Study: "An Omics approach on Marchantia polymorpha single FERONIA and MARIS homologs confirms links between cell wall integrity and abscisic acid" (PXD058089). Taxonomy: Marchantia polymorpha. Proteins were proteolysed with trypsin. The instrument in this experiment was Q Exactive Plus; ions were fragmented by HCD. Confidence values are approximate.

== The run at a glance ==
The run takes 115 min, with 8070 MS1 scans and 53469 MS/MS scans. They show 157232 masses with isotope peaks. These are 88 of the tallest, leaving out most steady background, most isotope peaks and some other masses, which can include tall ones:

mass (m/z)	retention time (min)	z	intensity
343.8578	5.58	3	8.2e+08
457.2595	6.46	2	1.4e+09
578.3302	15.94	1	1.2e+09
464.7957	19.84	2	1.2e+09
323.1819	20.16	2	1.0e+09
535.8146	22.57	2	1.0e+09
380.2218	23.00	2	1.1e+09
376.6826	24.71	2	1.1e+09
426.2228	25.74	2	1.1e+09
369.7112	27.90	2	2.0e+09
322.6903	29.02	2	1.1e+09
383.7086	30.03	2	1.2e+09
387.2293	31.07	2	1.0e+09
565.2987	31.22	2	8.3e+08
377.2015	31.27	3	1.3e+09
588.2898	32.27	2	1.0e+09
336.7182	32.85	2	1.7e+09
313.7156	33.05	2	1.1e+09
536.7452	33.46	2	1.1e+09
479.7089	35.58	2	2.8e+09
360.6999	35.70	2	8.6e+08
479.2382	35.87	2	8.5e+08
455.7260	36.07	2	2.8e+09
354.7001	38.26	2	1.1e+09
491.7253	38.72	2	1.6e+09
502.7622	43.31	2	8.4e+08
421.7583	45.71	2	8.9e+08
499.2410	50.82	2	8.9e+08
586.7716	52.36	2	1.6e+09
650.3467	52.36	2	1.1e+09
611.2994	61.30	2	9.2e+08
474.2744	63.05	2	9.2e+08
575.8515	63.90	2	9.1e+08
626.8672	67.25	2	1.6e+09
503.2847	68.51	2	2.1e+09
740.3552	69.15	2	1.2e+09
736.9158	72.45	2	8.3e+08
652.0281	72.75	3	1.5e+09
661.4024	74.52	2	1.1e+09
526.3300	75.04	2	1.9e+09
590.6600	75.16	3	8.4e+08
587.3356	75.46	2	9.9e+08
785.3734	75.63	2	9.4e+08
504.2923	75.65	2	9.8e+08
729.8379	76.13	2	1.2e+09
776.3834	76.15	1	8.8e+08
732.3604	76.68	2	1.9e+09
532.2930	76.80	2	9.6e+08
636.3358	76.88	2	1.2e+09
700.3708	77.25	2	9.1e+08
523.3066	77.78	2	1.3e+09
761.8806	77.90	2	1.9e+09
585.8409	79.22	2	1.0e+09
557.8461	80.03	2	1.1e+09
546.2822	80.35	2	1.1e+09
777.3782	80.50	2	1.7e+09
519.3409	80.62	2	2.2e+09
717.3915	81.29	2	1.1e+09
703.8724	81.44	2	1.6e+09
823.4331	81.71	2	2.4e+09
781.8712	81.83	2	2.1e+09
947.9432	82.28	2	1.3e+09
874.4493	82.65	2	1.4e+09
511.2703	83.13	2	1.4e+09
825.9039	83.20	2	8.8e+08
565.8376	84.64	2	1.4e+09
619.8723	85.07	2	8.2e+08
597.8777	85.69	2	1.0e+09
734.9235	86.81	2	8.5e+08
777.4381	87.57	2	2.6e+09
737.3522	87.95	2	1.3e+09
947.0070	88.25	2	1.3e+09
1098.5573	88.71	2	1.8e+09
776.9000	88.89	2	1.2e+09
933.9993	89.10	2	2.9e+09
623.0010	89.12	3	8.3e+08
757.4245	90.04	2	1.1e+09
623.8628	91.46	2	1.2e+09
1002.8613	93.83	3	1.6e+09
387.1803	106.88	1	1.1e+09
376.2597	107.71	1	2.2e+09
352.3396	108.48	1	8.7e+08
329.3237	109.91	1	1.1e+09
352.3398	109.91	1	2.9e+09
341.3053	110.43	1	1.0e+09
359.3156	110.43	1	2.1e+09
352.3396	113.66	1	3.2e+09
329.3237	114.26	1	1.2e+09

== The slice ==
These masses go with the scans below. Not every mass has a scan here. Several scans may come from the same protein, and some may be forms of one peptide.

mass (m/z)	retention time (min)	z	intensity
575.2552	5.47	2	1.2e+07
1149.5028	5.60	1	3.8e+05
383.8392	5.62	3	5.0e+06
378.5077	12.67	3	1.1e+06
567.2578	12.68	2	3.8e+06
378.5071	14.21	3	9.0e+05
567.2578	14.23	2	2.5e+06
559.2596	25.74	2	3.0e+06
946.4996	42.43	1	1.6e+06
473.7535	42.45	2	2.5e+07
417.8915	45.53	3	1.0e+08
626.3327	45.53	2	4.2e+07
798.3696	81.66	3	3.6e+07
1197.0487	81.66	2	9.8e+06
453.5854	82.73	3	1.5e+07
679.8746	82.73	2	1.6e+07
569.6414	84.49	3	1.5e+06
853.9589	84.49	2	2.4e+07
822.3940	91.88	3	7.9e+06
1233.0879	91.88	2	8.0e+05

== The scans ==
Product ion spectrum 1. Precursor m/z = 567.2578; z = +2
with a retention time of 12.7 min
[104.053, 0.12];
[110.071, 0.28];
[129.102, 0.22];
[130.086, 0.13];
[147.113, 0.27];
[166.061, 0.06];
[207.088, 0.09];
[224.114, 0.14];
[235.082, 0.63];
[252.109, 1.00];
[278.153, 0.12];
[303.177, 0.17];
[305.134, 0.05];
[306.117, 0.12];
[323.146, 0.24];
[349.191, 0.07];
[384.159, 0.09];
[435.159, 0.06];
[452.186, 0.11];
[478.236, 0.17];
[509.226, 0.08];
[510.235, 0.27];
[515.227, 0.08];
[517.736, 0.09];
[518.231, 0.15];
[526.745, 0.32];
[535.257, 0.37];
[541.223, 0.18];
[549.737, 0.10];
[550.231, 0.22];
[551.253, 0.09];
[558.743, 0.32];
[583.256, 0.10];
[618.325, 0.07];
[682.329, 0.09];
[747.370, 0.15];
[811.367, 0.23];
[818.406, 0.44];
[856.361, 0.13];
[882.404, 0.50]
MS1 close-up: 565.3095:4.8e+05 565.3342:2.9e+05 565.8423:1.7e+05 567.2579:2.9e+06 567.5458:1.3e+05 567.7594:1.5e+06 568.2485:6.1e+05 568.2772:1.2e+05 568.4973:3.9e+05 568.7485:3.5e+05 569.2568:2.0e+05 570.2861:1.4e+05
Interpreted peaks:
ion	m/z
y(1)	147.113
y(2)	278.153
y(3)	349.191
y(5)	583.256
y(6)	682.329
y(7)	811.367
y(8)	882.404
y(9)++	510.235
b(2)	252.109
b(3)	323.146
b(4)	452.186
b(5)	551.253
b(8)	856.361
y(1)-H2O	129.102
y(1)-NH3	130.086
y(6)-CH4SO	618.325
y(7)-CH4SO	747.370
y(8)-CH4SO	818.406
y(9)-CH4SO++	478.236
b(2)-NH3	235.082
b(3)-H2O	305.134
b(3)-NH3	306.117
b(4)-NH3	435.159
b(7)-H2O++	384.159
a(2)	224.114
prec-CH4SO++	535.257
prec-NH3++	558.743
imm. M	104.053
imm. H	110.071
Candidate peptides: {"NHAEVSM[+15.9949]AMK": "confident, 99%"}

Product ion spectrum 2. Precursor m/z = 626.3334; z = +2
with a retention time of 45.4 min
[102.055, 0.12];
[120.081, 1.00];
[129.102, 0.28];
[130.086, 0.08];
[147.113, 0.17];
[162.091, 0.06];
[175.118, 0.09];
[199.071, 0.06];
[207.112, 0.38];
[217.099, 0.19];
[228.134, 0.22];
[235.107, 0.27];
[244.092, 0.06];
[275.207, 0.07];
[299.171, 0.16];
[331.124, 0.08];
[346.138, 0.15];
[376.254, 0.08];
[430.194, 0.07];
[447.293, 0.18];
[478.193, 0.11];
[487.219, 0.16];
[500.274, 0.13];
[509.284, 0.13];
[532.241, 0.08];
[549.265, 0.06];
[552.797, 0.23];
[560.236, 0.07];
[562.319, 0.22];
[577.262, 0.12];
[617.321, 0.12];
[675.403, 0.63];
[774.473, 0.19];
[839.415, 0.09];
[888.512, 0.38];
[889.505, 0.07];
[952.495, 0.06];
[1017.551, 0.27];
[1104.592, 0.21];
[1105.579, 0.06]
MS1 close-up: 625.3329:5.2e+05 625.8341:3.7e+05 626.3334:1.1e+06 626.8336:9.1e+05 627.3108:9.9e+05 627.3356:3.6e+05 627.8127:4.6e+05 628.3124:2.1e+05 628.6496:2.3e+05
Interpreted peaks:
ion	m/z
y(1)	147.113
y(2)	275.207
y(3)	376.254
y(4)	447.293
y(5)	562.319
y(6)	675.403
y(7)	774.473
y(8)	888.512
y(9)	1017.551
y(9)++	509.284
y(10)	1104.592
y(10)++	552.797
b(2)	235.107
b(4)	478.193
b(5)	577.262
y(1)-H2O	129.102
y(1)-NH3	130.086
y(9)-H2O++	500.274
b(2)-H2O	217.099
b(3)-H2O	346.138
b(5)-NH3	560.236
a(2)	207.112
a(5)	549.265
prec-H2O++	617.321
internal EN	244.092
internal SEN	331.124
internal SENV	430.194
imm. E	102.055
imm. F	120.081
Candidate peptides: {"FSENVLDATKK": "confident, 99%"}

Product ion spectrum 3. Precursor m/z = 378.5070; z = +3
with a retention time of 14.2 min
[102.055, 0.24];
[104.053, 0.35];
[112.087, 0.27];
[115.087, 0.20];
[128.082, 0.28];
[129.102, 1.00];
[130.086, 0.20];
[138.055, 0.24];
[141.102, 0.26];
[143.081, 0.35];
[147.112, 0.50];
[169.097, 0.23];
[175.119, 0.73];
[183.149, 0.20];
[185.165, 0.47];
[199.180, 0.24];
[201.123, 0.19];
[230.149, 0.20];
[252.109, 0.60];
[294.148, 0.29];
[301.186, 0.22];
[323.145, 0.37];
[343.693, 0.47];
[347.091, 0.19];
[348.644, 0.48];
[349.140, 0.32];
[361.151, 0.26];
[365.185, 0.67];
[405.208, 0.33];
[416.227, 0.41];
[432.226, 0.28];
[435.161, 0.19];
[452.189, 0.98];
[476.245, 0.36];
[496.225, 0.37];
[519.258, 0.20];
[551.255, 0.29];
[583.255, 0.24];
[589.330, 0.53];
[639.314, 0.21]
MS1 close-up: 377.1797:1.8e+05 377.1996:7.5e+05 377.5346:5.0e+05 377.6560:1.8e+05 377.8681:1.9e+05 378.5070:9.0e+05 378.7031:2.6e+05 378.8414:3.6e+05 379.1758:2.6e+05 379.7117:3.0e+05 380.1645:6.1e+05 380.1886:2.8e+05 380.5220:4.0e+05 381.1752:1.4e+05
The same neutral mass as scan 1, in a different charge state, but 2 min later. A modification may sit on another residue here, which would move the fragments between the two sites. Shared peaks include that scan's b(2), b(3), b(4), b(5), y(1) and y(5).
Interpreted peaks:
ion	m/z
y(1)	147.112
y(2)	294.148
y(3)	365.185
y(4)	496.225
y(5)	583.255
b(2)	252.109
b(3)	323.145
b(4)	452.189
b(5)	551.255
y(1)-H2O	129.102
y(1)-NH3	130.086
y(2)-CH4SO	230.149
y(3)-CH4SO	301.186
y(4)-CH4SO	432.226
y(5)-CH4SO	519.258
b(4)-NH3	435.161
imm. E	102.055
imm. M	104.053
Candidate peptides: {"NHAEVSMAM[+15.9949]K": "confident, 99%"}

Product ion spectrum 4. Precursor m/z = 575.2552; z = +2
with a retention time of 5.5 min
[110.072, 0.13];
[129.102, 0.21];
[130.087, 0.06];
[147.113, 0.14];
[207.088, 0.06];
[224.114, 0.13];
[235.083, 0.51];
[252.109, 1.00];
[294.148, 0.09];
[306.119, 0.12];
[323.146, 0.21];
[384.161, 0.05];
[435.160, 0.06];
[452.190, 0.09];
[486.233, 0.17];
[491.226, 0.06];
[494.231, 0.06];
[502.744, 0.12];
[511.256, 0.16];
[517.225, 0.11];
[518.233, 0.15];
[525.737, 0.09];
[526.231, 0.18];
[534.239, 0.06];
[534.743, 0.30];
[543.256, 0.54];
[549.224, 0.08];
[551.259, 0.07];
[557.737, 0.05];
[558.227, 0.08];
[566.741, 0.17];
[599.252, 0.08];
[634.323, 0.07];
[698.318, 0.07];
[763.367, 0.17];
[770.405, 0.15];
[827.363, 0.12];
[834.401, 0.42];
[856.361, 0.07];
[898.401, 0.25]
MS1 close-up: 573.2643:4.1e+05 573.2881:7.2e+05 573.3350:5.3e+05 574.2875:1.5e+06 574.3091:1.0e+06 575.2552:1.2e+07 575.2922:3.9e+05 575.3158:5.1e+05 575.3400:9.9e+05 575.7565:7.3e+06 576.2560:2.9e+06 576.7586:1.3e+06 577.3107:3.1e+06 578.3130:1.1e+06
Against scan 1, this peptide measures about 15.99 Da heavier. Shared peaks include that scan's b(2), b(3), b(4), b(5), b(8) and y(1). Moved by the same mass: scan 1's y(2) to 294.148, y(5) to 599.252, y(6) to 698.318, y(7) to 827.363, y(8) to 898.401.
Interpreted peaks:
ion	m/z
y(1)	147.113
y(2)	294.148
y(5)	599.252
y(6)	698.318
y(7)	827.363
y(8)	898.401
y(9)++	518.233
b(2)	252.109
b(3)	323.146
b(4)	452.190
b(5)	551.259
b(8)	856.361
y(1)-H2O	129.102
y(1)-NH3	130.087
y(6)-CH4SO	634.323
y(7)-CH4SO	763.367
y(8)-CH4SO	834.401
y(9)-CH4SO++	486.233
b(2)-NH3	235.083
b(3)-NH3	306.119
b(4)-NH3	435.160
b(7)-H2O++	384.161
a(2)	224.114
prec-CH4SO++	543.256
prec-NH3++	566.741
imm. H	110.072
Candidate peptides: {"NHAEVSM[+15.9949]AM[+15.9949]K": "confident, 99%"}

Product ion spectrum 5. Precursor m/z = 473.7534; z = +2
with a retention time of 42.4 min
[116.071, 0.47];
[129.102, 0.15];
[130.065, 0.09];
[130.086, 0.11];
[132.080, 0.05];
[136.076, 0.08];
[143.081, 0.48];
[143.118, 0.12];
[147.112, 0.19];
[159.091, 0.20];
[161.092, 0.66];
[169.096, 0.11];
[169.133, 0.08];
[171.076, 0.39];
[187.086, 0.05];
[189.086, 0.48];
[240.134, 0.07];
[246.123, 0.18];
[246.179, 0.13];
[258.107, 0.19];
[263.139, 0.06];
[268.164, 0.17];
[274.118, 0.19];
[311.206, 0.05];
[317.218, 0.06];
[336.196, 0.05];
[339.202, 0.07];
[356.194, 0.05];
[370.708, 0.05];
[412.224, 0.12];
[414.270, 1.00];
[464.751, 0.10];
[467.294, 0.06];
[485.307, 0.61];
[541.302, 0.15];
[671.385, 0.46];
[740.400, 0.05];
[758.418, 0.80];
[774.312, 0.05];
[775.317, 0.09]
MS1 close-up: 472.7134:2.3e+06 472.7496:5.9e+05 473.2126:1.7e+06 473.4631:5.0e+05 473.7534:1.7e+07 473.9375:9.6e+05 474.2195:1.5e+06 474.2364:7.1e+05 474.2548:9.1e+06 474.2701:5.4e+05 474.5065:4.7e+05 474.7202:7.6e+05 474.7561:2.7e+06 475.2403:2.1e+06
Interpreted peaks:
ion	m/z
y(1)	147.112
y(2)	246.179
y(3)	317.218
y(4)	414.270
y(5)	485.307
y(6)	671.385
y(6)++	336.196
y(7)	758.418
b(2)	189.086
y(1)-H2O	129.102
y(1)-NH3	130.086
y(7)-H2O	740.400
y(7)-H2O++	370.708
b(2)-H2O	171.076
b(3)-H2O	258.107
a(2)	161.092
prec-H2O++	464.751
internal AP	169.096
internal APA	240.134
internal SW-CO	246.123
internal PAV	268.164
internal SW	274.118
internal APAV	339.202
imm. W	159.091
Candidate peptides: {"STSWAPAVK": "confident, 99%"}

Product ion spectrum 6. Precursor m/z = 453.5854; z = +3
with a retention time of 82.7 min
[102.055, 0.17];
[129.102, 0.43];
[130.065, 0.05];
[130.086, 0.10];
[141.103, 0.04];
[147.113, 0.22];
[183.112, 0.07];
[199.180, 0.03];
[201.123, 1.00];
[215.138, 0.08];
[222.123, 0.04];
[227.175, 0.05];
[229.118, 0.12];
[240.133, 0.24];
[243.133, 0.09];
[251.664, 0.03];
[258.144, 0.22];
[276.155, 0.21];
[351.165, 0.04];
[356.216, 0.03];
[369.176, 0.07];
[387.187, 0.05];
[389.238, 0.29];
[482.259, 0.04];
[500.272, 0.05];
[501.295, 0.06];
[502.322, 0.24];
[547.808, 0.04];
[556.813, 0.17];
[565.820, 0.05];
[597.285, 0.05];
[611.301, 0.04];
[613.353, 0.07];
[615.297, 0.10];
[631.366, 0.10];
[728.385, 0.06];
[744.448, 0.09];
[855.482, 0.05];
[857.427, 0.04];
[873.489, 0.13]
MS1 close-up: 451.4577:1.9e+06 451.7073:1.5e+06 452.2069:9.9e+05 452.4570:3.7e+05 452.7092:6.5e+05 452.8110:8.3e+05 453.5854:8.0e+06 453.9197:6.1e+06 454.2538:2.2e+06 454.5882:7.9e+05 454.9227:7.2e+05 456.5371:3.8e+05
Interpreted peaks:
ion	m/z
y(1)	147.113
y(2)	276.155
y(3)	389.238
y(4)	502.322
y(4)++	251.664
y(5)	631.366
y(6)	744.448
y(7)	873.489
y(8)++	501.295
y(9)++	565.820
b(2)	229.118
b(5)	615.297
b(6)	728.385
b(7)	857.427
y(1)-H2O	129.102
y(1)-NH3	130.086
y(2)-H2O	258.144
y(5)-H2O	613.353
y(7)-H2O	855.482
y(9)-H2O++	556.813
b(5)-H2O	597.285
a(2)	201.123
internal IL-CO	199.180
internal LE-CO	215.138
internal IL	227.175
internal LE	243.133
internal LEI	356.216
internal EKE-H2O	369.176
internal EKE	387.187
internal LEKE	500.272
imm. E	102.055
Candidate peptides: {"DLEKELEILEK": "confident, 99%"}

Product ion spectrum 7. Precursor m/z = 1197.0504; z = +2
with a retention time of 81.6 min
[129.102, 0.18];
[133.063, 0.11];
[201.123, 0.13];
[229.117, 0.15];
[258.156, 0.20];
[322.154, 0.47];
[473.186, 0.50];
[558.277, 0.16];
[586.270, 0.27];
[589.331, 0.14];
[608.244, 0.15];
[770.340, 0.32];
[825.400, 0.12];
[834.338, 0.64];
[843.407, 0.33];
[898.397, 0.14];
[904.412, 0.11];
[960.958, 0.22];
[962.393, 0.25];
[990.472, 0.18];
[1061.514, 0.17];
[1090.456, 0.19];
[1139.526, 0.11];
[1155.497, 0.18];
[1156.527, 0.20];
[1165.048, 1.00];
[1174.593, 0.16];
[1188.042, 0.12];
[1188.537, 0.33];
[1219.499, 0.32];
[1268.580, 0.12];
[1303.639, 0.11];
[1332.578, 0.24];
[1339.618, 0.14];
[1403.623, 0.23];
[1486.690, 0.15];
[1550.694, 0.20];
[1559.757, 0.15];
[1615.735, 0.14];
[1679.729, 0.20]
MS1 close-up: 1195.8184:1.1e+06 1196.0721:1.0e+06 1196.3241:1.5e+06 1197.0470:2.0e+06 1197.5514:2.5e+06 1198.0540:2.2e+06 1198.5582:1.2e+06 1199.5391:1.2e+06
Interpreted peaks:
ion	m/z
y(2)	322.154
y(5)	608.244
y(7)	834.338
y(9)	962.393
y(10)	1090.456
y(11)	1219.499
y(12)	1332.578
y(13)	1403.623
y(14)	1550.694
y(15)	1679.729
y(16)++	904.412
y(17)++	960.958
y(20)++	1139.526
b(2)	229.117
b(4)	473.186
b(5)	586.270
b(7)	843.407
b(8)	990.472
b(9)	1061.514
b(10)	1174.593
b(11)	1303.639
b(14)	1559.757
y(2)-CH4SO	258.156
y(7)-CH4SO	770.340
y(9)-CH4SO	898.397
y(11)-CH4SO	1155.497
y(12)-CH4SO	1268.580
y(13)-CH4SO	1339.618
y(14)-CH4SO	1486.690
y(15)-CH4SO	1615.735
b(7)-H2O	825.400
a(2)	201.123
a(5)	558.277
prec-CH4SO++	1165.048
prec-H2O++	1188.042
prec-NH3++	1188.537
Candidate peptides: {"DLEDLKEFAIEQGAPEGNDM[+15.9949]R": "confident, 99%"}

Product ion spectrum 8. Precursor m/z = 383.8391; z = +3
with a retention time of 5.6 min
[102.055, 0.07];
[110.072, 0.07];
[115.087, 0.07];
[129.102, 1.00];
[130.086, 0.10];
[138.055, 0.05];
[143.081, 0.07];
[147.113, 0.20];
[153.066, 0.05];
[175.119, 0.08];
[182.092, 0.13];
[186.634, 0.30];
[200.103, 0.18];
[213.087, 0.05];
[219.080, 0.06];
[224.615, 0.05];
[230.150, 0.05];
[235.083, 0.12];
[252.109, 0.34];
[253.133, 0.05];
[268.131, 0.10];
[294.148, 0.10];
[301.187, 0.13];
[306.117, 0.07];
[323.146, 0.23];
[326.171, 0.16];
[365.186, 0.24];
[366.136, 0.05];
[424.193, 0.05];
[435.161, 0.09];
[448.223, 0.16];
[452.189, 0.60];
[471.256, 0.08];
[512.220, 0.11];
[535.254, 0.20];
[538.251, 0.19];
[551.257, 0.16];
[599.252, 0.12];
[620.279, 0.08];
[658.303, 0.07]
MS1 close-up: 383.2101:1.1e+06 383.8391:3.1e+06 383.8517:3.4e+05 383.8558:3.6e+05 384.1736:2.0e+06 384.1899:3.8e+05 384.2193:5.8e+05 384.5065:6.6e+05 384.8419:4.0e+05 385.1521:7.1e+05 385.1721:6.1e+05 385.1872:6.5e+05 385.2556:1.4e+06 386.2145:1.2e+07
The same neutral mass as scan 4, in a different charge state and at about the same time. The peaks in common include that scan's b(2), b(3), b(4), b(5), y(1), y(2) and y(5).
Interpreted peaks:
ion	m/z
y(1)	147.113
y(2)	294.148
y(3)	365.186
y(4)	512.220
y(5)	599.252
b(2)	252.109
b(3)	323.146
b(4)	452.189
b(5)	551.257
y(1)-H2O	129.102
y(1)-NH3	130.086
y(2)-CH4SO	230.150
y(3)-CH4SO	301.187
y(4)-CH4SO	448.223
y(5)-CH4SO	535.254
b(2)-NH3	235.083
b(3)-NH3	306.117
b(4)-NH3	435.161
b(6)-H2O	620.279
a(4)	424.193
internal M[+15.9949]A	219.080
imm. E	102.055
imm. H	110.072
Candidate peptides: {"NHAEVSM[+15.9949]AM[+15.9949]K": "confident, 99%"}

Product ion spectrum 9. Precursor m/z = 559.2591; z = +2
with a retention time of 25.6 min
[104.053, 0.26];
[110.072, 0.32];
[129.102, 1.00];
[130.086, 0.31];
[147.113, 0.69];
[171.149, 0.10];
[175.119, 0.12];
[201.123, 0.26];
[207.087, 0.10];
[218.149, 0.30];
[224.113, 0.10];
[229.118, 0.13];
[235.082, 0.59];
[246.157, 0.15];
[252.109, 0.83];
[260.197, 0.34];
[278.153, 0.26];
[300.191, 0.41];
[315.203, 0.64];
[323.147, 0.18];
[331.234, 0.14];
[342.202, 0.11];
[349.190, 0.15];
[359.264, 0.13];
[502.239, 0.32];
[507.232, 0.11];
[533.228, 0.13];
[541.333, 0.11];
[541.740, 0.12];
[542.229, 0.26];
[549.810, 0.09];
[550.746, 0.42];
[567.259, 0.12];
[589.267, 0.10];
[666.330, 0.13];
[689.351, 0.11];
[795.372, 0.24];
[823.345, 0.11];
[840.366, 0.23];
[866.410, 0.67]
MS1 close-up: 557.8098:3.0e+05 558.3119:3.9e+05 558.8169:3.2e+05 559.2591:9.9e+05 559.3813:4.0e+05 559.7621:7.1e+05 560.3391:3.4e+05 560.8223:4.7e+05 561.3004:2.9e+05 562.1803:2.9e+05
Against scan 3, the neutral mass is about 16.00 Da lighter. Shared peaks include that scan's b(2), b(3) and y(1). Moved by the same mass: that scan's y(2) to 278.153, y(3) to 349.190, y(5) to 567.259.
Interpreted peaks:
ion	m/z
y(1)	147.113
y(2)	278.153
y(3)	349.190
y(5)	567.259
y(6)	666.330
y(7)	795.372
y(8)	866.410
y(9)++	502.239
b(2)	252.109
b(3)	323.147
b(8)	840.366
y(1)-H2O	129.102
y(1)-NH3	130.086
b(2)-NH3	235.082
b(8)-NH3	823.345
a(2)	224.113
prec-NH3++	550.746
internal EV-CO	201.123
internal EV	229.118
imm. M	104.053
imm. H	110.072
Candidate peptides: {"NHAEVSMAMK": "confident, 99%"}

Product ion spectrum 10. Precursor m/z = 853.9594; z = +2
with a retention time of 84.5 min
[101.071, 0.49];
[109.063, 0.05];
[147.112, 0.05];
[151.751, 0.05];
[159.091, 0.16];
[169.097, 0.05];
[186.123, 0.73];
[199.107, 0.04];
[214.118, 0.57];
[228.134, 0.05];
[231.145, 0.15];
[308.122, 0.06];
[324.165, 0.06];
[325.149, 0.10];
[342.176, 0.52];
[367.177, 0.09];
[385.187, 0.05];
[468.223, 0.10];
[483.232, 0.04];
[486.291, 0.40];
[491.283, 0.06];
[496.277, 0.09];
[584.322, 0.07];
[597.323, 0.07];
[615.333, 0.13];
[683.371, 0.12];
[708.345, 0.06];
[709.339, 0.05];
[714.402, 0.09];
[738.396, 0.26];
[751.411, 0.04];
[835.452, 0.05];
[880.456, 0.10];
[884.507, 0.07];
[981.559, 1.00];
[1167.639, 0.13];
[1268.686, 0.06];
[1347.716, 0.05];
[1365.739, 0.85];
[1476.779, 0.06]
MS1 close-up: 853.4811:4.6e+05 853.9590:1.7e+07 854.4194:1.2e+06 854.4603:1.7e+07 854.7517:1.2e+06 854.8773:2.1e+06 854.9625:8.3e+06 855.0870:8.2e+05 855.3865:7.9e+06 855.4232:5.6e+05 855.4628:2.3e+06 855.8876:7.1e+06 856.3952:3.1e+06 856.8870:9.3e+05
Interpreted peaks:
ion	m/z
y(1)	147.112
y(4)	486.291
y(5)	615.333
y(6)	714.402
y(8)	884.507
y(9)	981.559
y(9)++	491.283
y(10)	1167.639
y(10)++	584.322
y(11)	1268.686
y(12)	1365.739
y(12)++	683.371
b(2)	214.118
b(3)	342.176
y(5)-H2O	597.323
y(12)-H2O	1347.716
y(13)-NH3	1476.779
y(13)-H2O++	738.396
b(3)-H2O	324.165
b(3)-NH3	325.149
b(6)-H2O	708.345
a(2)	186.123
internal PT	199.107
internal VQ	228.134
internal PTW-H2O	367.177
internal PTW	385.187
internal PGLVE	496.277
imm. Q	101.071
imm. W	159.091
Candidate peptides: {"NVQPTWPGLVEPLEK": "confident, 99%"}

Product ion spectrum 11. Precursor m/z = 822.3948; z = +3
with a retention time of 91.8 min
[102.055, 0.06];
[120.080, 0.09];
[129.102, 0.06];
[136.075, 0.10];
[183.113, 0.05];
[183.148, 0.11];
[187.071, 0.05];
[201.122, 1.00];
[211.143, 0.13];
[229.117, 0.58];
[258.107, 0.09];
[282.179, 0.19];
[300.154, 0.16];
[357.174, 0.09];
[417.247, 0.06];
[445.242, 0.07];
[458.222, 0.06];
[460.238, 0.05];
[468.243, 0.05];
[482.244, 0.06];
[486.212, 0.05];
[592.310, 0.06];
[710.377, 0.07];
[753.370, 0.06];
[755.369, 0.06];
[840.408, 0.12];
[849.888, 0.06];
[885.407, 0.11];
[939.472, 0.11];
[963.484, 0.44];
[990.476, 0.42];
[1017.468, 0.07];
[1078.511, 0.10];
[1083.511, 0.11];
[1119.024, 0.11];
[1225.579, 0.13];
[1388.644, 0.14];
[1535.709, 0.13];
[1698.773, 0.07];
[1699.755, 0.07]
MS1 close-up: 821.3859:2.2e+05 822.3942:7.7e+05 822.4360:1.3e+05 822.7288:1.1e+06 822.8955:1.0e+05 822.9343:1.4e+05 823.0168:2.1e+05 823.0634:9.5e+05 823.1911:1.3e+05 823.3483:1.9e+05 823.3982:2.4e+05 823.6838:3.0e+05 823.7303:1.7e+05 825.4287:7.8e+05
Interpreted peaks:
ion	m/z
y(4)	460.238
y(8)	963.484
y(8)++	482.244
y(9)	1078.511
y(10)	1225.579
y(11)	1388.644
y(12)	1535.709
y(13)	1698.773
y(13)++	849.888
y(14)++	885.407
y(16)++	990.476
y(18)++	1083.511
y(19)++	1119.024
b(2)	229.117
b(3)	300.154
b(4)	357.174
b(5)	486.212
y(1)-H2O	129.102
a(2)	201.122
a(5)	458.222
internal PL-CO	183.148
internal GE	187.071
internal PL	211.143
internal AGE	258.107
internal PLA	282.179
internal PLAY	445.242
internal PLAYF	592.310
internal PLAYFY	755.369
imm. E	102.055
imm. F	120.080
imm. Y	136.075
Candidate peptides: {"DLAGEPLAYFYFDPYSRPSEK": "confident, 99%"}

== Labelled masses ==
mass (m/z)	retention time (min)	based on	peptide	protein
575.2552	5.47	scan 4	NHAEVSM[+15.9949]AM[+15.9949]K	oligopeptidase A (A0A2R6W735)
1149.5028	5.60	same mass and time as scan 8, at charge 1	NHAEVSM[+15.9949]AM[+15.9949]K	oligopeptidase A (A0A2R6W735)
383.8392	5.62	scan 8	NHAEVSM[+15.9949]AM[+15.9949]K	oligopeptidase A (A0A2R6W735)
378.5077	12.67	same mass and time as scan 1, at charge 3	NHAEVSM[+15.9949]AMK	oligopeptidase A (A0A2R6W735)
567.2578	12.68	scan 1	NHAEVSM[+15.9949]AMK	oligopeptidase A (A0A2R6W735)
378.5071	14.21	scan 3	NHAEVSMAM[+15.9949]K	oligopeptidase A (A0A2R6W735)
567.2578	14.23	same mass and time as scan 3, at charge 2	NHAEVSMAM[+15.9949]K	oligopeptidase A (A0A2R6W735)
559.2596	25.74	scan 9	NHAEVSMAMK	oligopeptidase A (A0A2R6W735)
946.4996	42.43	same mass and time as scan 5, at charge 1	STSWAPAVK	oligopeptidase A (A0A2R6W735)
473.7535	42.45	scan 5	STSWAPAVK	oligopeptidase A (A0A2R6W735)
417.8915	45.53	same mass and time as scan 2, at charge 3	FSENVLDATKK	oligopeptidase A (A0A2R6W735)
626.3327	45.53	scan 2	FSENVLDATKK	oligopeptidase A (A0A2R6W735)
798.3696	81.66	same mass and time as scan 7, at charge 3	DLEDLKEFAIEQGAPEGNDM[+15.9949]R	oligopeptidase A (A0A2R6W735)
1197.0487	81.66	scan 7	DLEDLKEFAIEQGAPEGNDM[+15.9949]R	oligopeptidase A (A0A2R6W735)
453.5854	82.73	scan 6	DLEKELEILEK	oligopeptidase A (A0A2R6W735)
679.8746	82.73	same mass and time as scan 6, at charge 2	DLEKELEILEK	oligopeptidase A (A0A2R6W735)
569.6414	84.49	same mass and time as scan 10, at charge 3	NVQPTWPGLVEPLEK	oligopeptidase A (A0A2R6W735)
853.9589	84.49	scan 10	NVQPTWPGLVEPLEK	oligopeptidase A (A0A2R6W735)
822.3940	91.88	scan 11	DLAGEPLAYFYFDPYSRPSEK	oligopeptidase A (A0A2R6W735)
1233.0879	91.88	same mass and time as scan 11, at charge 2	DLAGEPLAYFYFDPYSRPSEK	oligopeptidase A (A0A2R6W735)

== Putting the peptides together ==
- Scans 1, 2, 3, 4, 5, 6, 7, 8, 9, 10 and 11: 7 peptides of oligopeptidase A (MARPO_0137s0031, A0A2R6W735). These scans cover residues 169-194, 302-312, 415-424, 440-469 and 538-558 of its 832 residues.